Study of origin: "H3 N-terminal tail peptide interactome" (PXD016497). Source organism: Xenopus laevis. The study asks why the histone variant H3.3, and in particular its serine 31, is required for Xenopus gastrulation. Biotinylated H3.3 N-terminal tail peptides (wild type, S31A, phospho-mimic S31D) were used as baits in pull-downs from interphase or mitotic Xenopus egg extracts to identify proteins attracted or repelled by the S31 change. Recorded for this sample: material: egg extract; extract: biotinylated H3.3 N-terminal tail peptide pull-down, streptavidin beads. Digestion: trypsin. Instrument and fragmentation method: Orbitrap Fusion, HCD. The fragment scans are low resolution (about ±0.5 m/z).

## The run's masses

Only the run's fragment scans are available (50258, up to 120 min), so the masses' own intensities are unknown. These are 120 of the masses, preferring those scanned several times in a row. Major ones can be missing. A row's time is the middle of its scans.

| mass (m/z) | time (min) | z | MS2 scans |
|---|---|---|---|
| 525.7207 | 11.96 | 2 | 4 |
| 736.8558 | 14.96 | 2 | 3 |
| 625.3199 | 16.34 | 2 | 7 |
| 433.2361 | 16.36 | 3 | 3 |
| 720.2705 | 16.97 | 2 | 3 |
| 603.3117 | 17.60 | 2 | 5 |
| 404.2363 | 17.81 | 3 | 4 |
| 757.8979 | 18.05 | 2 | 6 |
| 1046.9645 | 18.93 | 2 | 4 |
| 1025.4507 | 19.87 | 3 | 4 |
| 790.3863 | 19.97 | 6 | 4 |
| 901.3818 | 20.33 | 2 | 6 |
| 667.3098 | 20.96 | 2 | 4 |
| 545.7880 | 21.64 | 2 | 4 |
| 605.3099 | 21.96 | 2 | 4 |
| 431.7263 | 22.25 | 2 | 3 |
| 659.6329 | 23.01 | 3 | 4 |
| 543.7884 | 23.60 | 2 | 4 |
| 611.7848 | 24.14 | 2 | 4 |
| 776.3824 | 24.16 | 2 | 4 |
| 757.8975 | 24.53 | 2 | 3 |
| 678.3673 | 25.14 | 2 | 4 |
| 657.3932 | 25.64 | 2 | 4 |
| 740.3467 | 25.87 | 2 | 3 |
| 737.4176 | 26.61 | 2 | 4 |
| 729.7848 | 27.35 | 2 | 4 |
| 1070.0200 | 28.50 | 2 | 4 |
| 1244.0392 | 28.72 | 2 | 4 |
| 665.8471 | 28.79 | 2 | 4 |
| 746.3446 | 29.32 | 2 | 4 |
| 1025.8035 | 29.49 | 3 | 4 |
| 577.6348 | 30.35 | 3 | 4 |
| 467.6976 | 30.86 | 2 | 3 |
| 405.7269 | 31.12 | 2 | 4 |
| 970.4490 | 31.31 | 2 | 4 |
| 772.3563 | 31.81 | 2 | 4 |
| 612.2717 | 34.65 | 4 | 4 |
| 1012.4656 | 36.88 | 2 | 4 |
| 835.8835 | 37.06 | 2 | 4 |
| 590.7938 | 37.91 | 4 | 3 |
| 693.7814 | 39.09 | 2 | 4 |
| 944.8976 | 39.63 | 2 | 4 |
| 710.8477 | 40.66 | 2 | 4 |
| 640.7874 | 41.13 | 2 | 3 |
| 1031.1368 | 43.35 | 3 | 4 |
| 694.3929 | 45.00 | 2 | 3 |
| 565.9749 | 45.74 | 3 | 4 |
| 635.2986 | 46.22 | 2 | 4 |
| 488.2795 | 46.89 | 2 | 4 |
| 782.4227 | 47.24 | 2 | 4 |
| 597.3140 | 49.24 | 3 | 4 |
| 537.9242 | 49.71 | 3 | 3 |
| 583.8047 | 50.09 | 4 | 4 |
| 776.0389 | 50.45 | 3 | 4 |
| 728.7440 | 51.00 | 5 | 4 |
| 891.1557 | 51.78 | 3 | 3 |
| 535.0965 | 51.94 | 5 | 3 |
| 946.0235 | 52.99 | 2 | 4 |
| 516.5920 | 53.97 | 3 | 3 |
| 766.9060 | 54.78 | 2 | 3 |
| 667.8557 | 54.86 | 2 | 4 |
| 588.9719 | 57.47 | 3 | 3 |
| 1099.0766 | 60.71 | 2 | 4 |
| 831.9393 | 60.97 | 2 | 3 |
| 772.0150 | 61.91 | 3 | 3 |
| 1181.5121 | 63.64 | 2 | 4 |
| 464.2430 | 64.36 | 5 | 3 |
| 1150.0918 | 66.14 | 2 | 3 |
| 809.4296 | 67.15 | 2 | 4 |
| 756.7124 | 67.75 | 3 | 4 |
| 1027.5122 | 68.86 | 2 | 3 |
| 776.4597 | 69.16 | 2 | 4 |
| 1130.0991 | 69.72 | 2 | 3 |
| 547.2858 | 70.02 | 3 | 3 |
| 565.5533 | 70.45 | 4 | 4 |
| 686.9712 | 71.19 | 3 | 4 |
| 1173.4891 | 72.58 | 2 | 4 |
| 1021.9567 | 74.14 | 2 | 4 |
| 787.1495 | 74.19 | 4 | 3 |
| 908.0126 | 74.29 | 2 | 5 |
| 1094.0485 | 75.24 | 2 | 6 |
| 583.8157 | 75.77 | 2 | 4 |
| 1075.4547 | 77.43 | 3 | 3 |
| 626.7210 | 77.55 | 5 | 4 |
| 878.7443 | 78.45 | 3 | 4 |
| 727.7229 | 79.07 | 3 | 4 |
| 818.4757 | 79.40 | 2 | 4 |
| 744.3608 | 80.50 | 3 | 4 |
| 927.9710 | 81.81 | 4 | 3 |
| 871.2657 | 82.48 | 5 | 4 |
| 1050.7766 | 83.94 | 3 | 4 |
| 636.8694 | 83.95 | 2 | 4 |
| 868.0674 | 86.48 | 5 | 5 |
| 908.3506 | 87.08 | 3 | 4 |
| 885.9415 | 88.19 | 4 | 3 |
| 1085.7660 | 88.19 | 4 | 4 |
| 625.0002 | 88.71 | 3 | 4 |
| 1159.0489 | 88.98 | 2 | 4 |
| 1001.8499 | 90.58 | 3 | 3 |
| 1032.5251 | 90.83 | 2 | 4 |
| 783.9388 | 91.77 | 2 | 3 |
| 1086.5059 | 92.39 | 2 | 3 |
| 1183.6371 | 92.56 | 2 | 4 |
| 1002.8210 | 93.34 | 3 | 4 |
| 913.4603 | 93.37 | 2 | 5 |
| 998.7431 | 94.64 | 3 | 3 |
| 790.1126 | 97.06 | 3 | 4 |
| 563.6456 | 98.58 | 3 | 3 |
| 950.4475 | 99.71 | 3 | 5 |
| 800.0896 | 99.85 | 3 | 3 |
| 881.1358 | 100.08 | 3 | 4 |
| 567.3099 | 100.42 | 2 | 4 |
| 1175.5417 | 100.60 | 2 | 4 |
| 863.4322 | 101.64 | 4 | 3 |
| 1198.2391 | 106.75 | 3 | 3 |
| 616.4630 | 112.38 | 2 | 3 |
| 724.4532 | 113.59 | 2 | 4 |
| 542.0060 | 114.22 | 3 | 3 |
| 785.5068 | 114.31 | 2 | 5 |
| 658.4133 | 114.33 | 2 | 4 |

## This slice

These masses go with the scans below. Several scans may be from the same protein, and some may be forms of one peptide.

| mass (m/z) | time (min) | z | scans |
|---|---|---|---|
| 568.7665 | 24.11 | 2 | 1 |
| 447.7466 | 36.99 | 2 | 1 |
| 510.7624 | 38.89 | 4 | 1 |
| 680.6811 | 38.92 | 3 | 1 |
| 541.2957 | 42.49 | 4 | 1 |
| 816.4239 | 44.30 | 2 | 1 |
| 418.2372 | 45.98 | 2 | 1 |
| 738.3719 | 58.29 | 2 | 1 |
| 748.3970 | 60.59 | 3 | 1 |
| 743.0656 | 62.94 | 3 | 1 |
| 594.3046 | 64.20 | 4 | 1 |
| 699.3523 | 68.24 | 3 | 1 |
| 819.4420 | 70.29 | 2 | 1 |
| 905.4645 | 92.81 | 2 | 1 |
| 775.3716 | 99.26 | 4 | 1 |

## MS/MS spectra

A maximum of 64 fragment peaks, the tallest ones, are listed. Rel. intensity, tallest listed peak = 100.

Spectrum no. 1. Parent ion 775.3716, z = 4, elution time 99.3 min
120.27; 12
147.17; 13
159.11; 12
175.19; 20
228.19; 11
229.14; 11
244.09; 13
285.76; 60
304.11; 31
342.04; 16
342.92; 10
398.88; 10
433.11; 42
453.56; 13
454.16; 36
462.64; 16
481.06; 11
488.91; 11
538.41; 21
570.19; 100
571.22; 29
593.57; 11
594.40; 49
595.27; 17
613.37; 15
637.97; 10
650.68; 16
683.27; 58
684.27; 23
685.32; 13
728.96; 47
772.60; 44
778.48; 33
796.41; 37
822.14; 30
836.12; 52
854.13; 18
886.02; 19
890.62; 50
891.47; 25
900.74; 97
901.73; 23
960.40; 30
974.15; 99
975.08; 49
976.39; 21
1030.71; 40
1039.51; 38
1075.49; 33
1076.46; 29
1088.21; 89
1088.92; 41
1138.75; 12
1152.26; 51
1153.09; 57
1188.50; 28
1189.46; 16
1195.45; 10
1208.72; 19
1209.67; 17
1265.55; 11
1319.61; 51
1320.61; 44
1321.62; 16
Candidate peptides:
#1 VQNRDGEFELMHVDEFIDQLLHEER: confident
From: Pre-mRNA-splicing factor 38A (prpf38a, Q4FZQ6)
Peak identities: {"y1": 175.19, "b2": 228.19, "y4++": 285.76, "y2": 304.11, "b3 or y5++": 342.04, "y6++": 398.88, "y3": 433.11, "y7++": 462.64, "b9++": 538.41, "y4": 570.19, "y4 iso1": 571.22, "b5": 613.37, "y15+++": 637.97, "y5": 683.27, "y5 iso1": 684.27, "b12++": 728.96, "y12++": 772.60, "b13++": 778.48, "y6": 796.41, "y13++": 822.14, "b14++": 836.12, "y14++": 890.62, "b15++": 900.74, "b16++": 974.15, "b17++": 1030.71, "y8": 1039.51, "b9": 1075.49, "b18++": 1088.21, "b19++": 1152.26, "b10": 1188.50, "b10 iso1": 1189.46, "b20++": 1208.72, "b21++": 1265.55, "b11": 1319.61, "b11 iso1": 1320.61}

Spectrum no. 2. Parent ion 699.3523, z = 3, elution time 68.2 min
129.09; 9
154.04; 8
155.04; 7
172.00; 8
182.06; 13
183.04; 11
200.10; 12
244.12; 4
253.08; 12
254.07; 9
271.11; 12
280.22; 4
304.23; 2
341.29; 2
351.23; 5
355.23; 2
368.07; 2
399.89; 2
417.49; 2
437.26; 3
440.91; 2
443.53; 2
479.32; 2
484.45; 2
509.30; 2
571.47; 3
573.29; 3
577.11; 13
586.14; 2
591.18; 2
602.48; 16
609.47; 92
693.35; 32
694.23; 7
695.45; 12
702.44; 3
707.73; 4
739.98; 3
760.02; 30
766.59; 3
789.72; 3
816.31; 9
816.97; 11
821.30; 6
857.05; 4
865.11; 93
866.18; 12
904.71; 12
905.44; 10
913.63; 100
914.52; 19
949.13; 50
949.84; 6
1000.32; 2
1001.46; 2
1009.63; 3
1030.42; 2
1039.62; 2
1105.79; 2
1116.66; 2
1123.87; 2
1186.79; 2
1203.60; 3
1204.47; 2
Candidate peptides:
#1 QAAPPIEADSVWEELRER: confident
From: a variant or close relative of Pre-mRNA-processing factor 40 homolog A (prpf40a.L, A0A8J1LU25)
Peak identities: {"a2": 172.00, "b2-H2O": 182.06, "b2": 200.10, "b3-H2O": 253.08, "b3": 271.11, "b4-NH3": 351.23, "b4": 368.07, "a5": 437.26, "y7++": 509.30, "y4": 573.29, "y14+++": 577.11, "y9++": 602.48, "y15+++": 609.47, "p-H2O+++": 693.35, "y11++": 695.45, "y5": 702.44, "y12++": 760.02, "y13++": 816.31, "y14++": 865.11, "y15-H2O++": 904.71, "y15++": 913.63, "y16++": 949.13, "y9": 1203.60, "y9 iso1": 1204.47}

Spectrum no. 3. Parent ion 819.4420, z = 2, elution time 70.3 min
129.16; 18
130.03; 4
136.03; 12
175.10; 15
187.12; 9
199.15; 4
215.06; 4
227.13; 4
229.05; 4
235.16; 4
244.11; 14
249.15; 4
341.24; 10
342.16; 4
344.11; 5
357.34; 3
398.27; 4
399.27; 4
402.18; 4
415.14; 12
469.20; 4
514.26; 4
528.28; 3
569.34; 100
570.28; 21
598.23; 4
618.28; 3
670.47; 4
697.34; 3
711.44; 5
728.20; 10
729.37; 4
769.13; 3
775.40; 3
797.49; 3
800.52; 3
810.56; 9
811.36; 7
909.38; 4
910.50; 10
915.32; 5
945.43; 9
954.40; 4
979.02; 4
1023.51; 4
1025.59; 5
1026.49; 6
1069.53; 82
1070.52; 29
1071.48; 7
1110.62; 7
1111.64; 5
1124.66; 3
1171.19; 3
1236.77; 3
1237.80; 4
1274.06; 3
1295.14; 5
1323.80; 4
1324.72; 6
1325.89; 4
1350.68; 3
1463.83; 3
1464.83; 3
Candidate peptides:
#1 DVEAISNVVLEQPPK: confident
From: Pre-mRNA-processing factor 40 homolog A (prpf40a.L, A0A8J1LU25)
Peak identities: {"y1-H2O": 129.16, "a2": 187.12, "b2": 215.06, "y2-NH3": 227.13, "y2": 244.11, "y3": 341.24, "b3": 344.11, "b4": 415.14, "y4": 469.20, "b5": 528.28, "y6": 711.44, "b7": 729.37, "a8": 800.52, "b9-H2O": 909.38, "b9-NH3": 910.50, "y10": 1110.62, "y10 iso1": 1111.64, "a14": 1463.83}

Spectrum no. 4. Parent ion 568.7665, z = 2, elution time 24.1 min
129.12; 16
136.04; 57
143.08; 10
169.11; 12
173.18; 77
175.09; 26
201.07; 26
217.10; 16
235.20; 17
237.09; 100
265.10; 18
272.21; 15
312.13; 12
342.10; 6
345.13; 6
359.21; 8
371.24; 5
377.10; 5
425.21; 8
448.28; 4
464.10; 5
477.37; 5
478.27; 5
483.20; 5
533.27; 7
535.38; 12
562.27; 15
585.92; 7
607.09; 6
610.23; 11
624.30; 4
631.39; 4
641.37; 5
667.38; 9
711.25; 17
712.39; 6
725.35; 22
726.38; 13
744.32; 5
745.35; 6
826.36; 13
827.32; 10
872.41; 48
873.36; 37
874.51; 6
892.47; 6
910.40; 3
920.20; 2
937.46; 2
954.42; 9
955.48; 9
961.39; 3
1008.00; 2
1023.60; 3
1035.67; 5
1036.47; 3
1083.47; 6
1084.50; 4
Candidate peptides:
#1 TYFYNAETK: fairly confident
From: Pre-mRNA-processing factor 40 homolog A (prpf40a.L, A0A8J1LU25)
Peak identities: {"y1-H2O": 129.12, "Y immonium": 136.04, "a2": 237.09, "b2": 265.10, "y3-H2O": 359.21, "y3": 377.10, "y4": 448.28, "y5": 562.27, "y6": 725.35, "y6 iso1": 726.38, "y7": 872.41}

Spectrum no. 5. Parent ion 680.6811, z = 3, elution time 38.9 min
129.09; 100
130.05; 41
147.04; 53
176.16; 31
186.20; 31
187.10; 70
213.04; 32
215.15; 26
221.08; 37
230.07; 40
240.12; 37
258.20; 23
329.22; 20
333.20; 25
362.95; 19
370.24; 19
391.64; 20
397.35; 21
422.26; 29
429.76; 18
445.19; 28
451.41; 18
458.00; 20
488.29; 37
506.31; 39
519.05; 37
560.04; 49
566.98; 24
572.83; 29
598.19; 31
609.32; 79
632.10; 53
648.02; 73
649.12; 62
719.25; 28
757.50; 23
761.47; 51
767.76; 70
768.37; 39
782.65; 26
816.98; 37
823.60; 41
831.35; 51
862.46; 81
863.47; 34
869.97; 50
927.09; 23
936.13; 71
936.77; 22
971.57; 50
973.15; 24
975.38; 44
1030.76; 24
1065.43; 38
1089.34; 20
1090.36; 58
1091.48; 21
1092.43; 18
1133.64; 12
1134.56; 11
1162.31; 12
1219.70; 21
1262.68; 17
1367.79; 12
Candidate peptides:
#1 FTKEPAFEDITLESERK: confident
From: Pre-mRNA-processing factor 40 homolog A (prpf40a.L, A0A8J1LU25)
Peak identities: {"y1-H2O": 129.09, "y1": 147.04, "a2": 221.08, "y8++": 488.29, "b4": 506.31, "y4": 519.05, "y15+++": 598.19, "b16+++ or y16+++": 632.10, "y5": 648.02, "y12++": 719.25, "y6 or b13++": 761.47, "y13++": 767.76, "y7": 862.46, "y7 iso1": 863.47, "y8": 975.38, "b9": 1065.43, "y9": 1090.36, "y9 iso1": 1091.48, "y10": 1219.70}

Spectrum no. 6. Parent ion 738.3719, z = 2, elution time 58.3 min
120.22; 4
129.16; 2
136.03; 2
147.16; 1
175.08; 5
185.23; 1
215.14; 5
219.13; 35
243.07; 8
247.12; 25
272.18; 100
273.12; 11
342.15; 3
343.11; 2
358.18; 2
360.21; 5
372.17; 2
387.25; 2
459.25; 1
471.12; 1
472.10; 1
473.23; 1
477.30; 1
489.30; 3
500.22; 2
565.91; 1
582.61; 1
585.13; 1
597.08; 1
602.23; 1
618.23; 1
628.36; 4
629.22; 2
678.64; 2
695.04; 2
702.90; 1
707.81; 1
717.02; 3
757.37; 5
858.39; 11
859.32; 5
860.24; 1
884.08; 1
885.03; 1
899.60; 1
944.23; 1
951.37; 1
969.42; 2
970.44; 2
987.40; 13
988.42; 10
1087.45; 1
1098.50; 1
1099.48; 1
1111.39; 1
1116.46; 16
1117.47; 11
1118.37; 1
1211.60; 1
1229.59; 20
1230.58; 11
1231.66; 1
Candidate peptides:
#1 FVLEETEQLDPR: confident
From: Pre-mRNA-splicing factor 38A (prpf38a, Q4FZQ6)
Peak identities: {"y1": 175.08, "a2": 219.13, "b2": 247.12, "y2": 272.18, "b3-H2O": 342.15, "b3": 360.21, "b4": 489.30, "y4": 500.22, "y5": 628.36, "y5 iso1": 629.22, "y6": 757.37, "y7": 858.39, "y7 iso1": 859.32, "y8-H2O": 969.42, "y8": 987.40, "y8 iso1": 988.42, "y9": 1116.46, "y9 iso1": 1117.47, "y10": 1229.59, "y10 iso1": 1230.58}

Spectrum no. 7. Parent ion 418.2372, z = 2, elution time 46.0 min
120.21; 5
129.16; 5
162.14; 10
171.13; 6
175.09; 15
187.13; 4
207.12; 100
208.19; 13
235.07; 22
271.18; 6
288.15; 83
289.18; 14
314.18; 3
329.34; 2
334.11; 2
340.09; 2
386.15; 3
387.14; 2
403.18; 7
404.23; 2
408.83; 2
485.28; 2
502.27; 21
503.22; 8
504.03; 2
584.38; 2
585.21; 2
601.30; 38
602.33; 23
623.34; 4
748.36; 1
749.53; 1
Candidate peptides:
#1 SFVVDLR: confident
From: a variant or close relative of Pre-mRNA-processing factor 40 homolog A (prpf40a.L, A0A8J1LU25)
Peak identities: {"F immonium": 120.21, "y1": 175.09, "a2": 207.12, "b2": 235.07, "y2-NH3": 271.18, "y2": 288.15, "b3": 334.11, "y3-NH3": 386.15, "y3": 403.18, "y3 iso1": 404.23, "y4-NH3": 485.28, "y4": 502.27, "y4 iso1": 503.22, "y5": 601.30}

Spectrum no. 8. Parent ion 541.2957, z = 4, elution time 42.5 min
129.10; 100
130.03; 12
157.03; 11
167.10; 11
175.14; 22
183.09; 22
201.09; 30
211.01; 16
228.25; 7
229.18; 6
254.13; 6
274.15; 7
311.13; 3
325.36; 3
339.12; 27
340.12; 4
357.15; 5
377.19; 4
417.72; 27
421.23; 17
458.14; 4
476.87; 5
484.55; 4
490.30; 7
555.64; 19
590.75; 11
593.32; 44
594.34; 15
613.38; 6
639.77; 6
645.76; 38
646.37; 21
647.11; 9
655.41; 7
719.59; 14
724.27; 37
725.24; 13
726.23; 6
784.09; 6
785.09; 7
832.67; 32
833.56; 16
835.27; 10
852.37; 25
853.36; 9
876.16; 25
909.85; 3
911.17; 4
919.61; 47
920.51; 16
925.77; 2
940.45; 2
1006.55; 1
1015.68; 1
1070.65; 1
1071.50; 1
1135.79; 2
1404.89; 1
Candidate peptides:
#1 VKPSSPEKEVERDVFLFR: confident
From: Coatomer subunit epsilon (cope.L, A0A1L8HXP4)
Peak identities: {"y1-H2O": 157.03, "y1": 175.14, "b2-NH3": 211.01, "b2": 228.25, "b3": 325.36, "y7++": 476.87, "y13+++": 555.64, "y9++": 590.75, "y15+++": 613.38, "y16+++": 645.76, "y10++": 655.41, "y11++": 719.59, "y12++": 784.09, "y13++": 832.67, "y14++": 876.16, "y15++": 919.61}

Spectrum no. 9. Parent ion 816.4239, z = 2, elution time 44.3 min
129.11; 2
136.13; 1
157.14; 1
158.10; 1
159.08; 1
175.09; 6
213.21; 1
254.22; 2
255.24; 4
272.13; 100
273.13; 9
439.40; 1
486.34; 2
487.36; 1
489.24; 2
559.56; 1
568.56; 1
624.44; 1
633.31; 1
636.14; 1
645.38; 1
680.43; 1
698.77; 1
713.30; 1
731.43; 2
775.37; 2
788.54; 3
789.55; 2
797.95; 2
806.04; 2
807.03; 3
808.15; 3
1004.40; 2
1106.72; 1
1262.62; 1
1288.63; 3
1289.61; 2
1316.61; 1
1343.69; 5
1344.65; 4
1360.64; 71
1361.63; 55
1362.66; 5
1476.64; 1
Candidate peptides:
#1 RFVLEETEQLDPR: fairly confident
From: Pre-mRNA-splicing factor 38A (prpf38a, Q4FZQ6)
Peak identities: {"y1": 175.09, "y2-NH3": 255.24, "y2": 272.13, "b8": 1004.40, "b11-NH3": 1343.69, "b11-NH3 iso1": 1344.65, "b11": 1360.64, "b11 iso1": 1361.63}

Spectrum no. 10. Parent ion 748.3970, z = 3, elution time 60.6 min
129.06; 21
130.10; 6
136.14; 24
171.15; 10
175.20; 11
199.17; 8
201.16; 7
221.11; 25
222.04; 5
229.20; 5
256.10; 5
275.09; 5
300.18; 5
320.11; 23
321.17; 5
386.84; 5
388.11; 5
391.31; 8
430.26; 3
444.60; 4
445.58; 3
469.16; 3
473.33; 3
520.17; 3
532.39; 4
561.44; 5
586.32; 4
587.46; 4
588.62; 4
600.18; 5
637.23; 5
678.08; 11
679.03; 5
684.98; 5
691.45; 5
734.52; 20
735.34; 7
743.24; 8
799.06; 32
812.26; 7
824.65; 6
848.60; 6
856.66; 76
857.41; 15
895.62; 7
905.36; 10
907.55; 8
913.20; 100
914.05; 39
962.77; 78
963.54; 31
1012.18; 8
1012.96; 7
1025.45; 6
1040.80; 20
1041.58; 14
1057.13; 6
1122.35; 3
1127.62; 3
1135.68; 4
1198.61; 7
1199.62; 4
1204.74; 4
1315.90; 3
Candidate peptides:
#1 YGVVLDEIRP(ox)NANAELQAVR: leaning
From: Coatomer subunit epsilon (cope.L, A0A1L8HXP4), if the peptide is right
Peak identities: {"Y immonium": 136.14, "y1": 175.20, "b2": 221.11, "y2-H2O": 256.10, "b3": 320.11, "y4": 473.33, "b5": 532.39, "y5": 586.32, "y12++": 678.08, "y13++": 734.52, "y14++": 799.06, "y15++": 856.66, "y16++": 913.20, "y17++": 962.77, "y18++": 1012.18, "y19++": 1040.80, "y11": 1198.61, "y11 iso1": 1199.62}

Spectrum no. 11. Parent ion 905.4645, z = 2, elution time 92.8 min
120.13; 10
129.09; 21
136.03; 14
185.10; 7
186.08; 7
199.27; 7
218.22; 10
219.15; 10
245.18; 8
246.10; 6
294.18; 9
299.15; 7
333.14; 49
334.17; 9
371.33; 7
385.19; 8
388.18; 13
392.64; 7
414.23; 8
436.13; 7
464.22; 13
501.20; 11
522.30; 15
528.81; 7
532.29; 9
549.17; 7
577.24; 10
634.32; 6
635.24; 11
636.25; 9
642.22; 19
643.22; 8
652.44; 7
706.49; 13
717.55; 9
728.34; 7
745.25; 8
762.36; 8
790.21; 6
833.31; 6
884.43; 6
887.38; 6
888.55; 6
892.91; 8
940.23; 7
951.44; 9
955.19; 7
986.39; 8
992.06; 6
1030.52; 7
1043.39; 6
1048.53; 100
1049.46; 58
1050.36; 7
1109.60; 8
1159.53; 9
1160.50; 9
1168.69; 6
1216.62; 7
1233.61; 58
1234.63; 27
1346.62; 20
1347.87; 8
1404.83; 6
Candidate peptides:
#1 FANMLGQPGSTALDLFK: confident
From: Pre-mRNA-processing factor 40 homolog A (prpf40a.L, A0A8J1LU25)
Peak identities: {"y1-H2O": 129.09, "b2": 219.15, "y2": 294.18, "b3": 333.14, "a4": 436.13, "b4": 464.22, "y4": 522.30, "b5": 577.24, "b6": 634.32, "y5": 635.24, "y6": 706.49, "b7-NH3": 745.25, "b7": 762.36, "y9": 951.44, "b10-NH3": 986.39, "y10-H2O": 1030.52, "y10": 1048.53, "y10 iso1": 1049.46, "y11-NH3": 1159.53, "y12-NH3": 1216.62, "y12": 1233.61, "y12 iso1": 1234.63, "y13": 1346.62}

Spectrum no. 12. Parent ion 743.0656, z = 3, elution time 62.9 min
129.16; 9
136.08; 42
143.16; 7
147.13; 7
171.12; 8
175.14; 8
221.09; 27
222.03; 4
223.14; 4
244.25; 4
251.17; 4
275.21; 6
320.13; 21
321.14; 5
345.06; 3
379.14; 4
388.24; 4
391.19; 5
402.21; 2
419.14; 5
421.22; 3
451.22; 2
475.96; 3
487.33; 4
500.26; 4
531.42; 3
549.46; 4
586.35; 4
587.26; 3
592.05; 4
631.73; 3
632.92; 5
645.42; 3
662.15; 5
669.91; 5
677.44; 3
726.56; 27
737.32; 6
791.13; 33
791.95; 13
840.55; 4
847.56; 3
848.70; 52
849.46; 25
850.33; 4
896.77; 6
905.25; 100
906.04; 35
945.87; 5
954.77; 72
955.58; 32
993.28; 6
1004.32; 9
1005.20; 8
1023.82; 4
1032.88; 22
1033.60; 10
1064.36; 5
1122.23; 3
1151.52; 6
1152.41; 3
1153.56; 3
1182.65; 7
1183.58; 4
Candidate peptides:
#1 YGVVLDEIRPNANAELQAVR: confident
From: Coatomer subunit epsilon (cope.L, A0A1L8HXP4)
Peak identities: {"Y immonium": 136.08, "y1": 175.14, "b2": 221.09, "b3": 320.13, "b4": 419.14, "y5": 586.35, "y11++": 592.05, "y13++": 726.56, "y14++": 791.13, "y15++": 848.70, "y16++": 905.25, "y17++": 954.77, "y18++": 1004.32, "y19++": 1032.88, "y11": 1182.65, "y11 iso1": 1183.58}

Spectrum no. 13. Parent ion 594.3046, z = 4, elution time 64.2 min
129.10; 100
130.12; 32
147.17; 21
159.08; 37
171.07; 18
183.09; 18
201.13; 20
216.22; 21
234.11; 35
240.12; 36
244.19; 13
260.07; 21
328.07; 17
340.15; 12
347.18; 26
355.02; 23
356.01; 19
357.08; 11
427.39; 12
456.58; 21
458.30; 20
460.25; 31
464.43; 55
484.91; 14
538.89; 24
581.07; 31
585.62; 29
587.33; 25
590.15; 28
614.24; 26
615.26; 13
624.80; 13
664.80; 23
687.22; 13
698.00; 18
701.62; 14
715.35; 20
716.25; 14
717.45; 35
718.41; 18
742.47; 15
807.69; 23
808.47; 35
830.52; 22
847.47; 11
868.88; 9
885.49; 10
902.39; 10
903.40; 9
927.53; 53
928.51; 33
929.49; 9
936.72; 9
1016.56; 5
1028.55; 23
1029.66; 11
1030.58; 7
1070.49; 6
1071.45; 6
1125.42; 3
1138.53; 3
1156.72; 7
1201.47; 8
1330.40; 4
Candidate peptides:
#1 QSTWEKPDDMKTPIEQLLSK: confident
From: Pre-mRNA-processing factor 40 homolog A (prpf40a.L, A0A8J1LU25)
Peak identities: {"y1-H2O": 129.10, "y1": 147.17, "W immonium": 159.08, "y2": 234.11, "y3": 347.18, "y4": 460.25, "y8++": 464.43, "b5-H2O": 614.24, "y16+++": 624.80, "b11-H2O++": 664.80, "b12-H2O++": 715.35, "y6": 717.45, "y6 iso1": 718.41, "y7": 830.52, "y8": 927.53, "y8 iso1": 928.51, "y16++": 936.72, "y9": 1028.55, "b9-NH3": 1070.49, "y10-H2O": 1138.53, "y10": 1156.72, "b10-NH3": 1201.47}

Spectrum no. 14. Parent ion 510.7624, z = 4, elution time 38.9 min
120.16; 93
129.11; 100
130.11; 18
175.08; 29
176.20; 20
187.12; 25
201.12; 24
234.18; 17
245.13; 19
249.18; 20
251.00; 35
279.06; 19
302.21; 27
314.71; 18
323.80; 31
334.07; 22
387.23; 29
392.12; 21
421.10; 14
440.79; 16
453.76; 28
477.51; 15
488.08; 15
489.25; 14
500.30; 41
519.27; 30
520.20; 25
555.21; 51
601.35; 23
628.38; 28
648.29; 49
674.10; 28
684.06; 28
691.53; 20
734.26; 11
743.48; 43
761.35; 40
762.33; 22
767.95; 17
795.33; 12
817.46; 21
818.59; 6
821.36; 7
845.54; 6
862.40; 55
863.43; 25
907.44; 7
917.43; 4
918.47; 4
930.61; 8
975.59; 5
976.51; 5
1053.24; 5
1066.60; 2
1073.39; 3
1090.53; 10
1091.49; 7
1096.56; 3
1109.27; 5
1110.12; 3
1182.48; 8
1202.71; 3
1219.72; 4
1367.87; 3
The same neutral mass as scan 5, at another charge and at about the same time. Recurring here: that scan's y4, y5, y7, y8, y9, y10 and y13++.
Candidate peptides:
#1 FTKEPAFEDITLESERK: confident
From: Pre-mRNA-processing factor 40 homolog A (prpf40a.L, A0A8J1LU25)
Peak identities: {"F immonium": 120.16, "y1-H2O": 129.11, "b2": 249.18, "b5++": 302.21, "y8++ or b4-H2O": 488.08, "y4": 519.27, "y14+++": 555.21, "y10-H2O++": 601.35, "y5": 648.29, "y11++": 684.06, "y6": 761.35, "y6 iso1": 762.33, "y13++": 767.95, "b7": 821.36, "y7": 862.40, "y7 iso1": 863.43, "y8": 975.59, "y9": 1090.53, "y9 iso1": 1091.49, "y10": 1219.72}

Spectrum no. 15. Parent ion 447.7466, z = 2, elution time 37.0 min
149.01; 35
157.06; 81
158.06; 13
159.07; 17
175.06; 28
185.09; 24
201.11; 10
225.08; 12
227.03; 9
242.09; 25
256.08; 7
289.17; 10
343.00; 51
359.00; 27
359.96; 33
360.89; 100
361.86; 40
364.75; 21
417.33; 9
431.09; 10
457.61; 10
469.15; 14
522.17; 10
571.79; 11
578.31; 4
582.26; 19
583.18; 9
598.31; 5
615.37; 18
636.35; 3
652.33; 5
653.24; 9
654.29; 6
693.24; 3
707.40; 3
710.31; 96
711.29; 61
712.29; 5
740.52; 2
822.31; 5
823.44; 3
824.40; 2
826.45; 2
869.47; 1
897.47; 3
Candidate peptides:
#1 ALGALYMR: confident
From: Pre-mRNA-splicing factor 38A (prpf38a, Q4FZQ6)
Peak identities: {"a2 or y1-H2O": 157.06, "y1": 175.06, "b2": 185.09, "b3-NH3": 225.08, "b3": 242.09, "y2-NH3": 289.17, "y3": 469.15, "y4": 582.26, "y4 iso1": 583.18, "y5-NH3": 636.35, "y5": 653.24, "y6-NH3": 693.24, "y6": 710.31}

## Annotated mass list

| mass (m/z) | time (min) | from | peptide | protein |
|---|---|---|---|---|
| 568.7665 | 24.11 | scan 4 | TYFYNAETK | prpf40a.L |
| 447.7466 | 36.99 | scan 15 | ALGALYMR | prpf38a |
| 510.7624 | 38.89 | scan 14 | FTKEPAFEDITLESERK | prpf40a.L |
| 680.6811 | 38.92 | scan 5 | FTKEPAFEDITLESERK | prpf40a.L |
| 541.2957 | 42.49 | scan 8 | VKPSSPEKEVERDVFLFR | cope.L |
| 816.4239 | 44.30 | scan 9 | RFVLEETEQLDPR | prpf38a |
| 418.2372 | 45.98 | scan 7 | SFVVDLR | a variant or close relative of prpf40a.L |
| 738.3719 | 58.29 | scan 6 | FVLEETEQLDPR | prpf38a |
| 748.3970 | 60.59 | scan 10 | YGVVLDEIRP(ox)NANAELQAVR (uncertain) | cope.L, if the peptide is right |
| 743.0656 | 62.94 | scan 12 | YGVVLDEIRPNANAELQAVR | cope.L |
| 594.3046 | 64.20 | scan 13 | QSTWEKPDDMKTPIEQLLSK | prpf40a.L |
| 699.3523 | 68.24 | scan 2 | QAAPPIEADSVWEELRER | a variant or close relative of prpf40a.L |
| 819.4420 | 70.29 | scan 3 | DVEAISNVVLEQPPK | prpf40a.L |
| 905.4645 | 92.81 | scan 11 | FANMLGQPGSTALDLFK | prpf40a.L |
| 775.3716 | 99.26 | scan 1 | VQNRDGEFELMHVDEFIDQLLHEER | prpf38a |

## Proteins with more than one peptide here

- Scans 1, 6, 9 and 15: 4 peptides of Pre-mRNA-splicing factor 38A (prpf38a, Q4FZQ6). These scans cover residues 101-108, 132-156 and 168-180 of its 312 residues.
- Scans 2, 3, 4, 5, 7, 11, 13 and 14: 7 peptides of Pre-mRNA-processing factor 40 homolog A (prpf40a.L, A0A8J1LU25) or of its close relatives.
- Scans 8 and 12: 2 peptides of Coatomer subunit epsilon (cope.L, A0A1L8HXP4). These scans cover residues 32-49 and 57-76 of its 299 residues. Scan 10 may belong here too.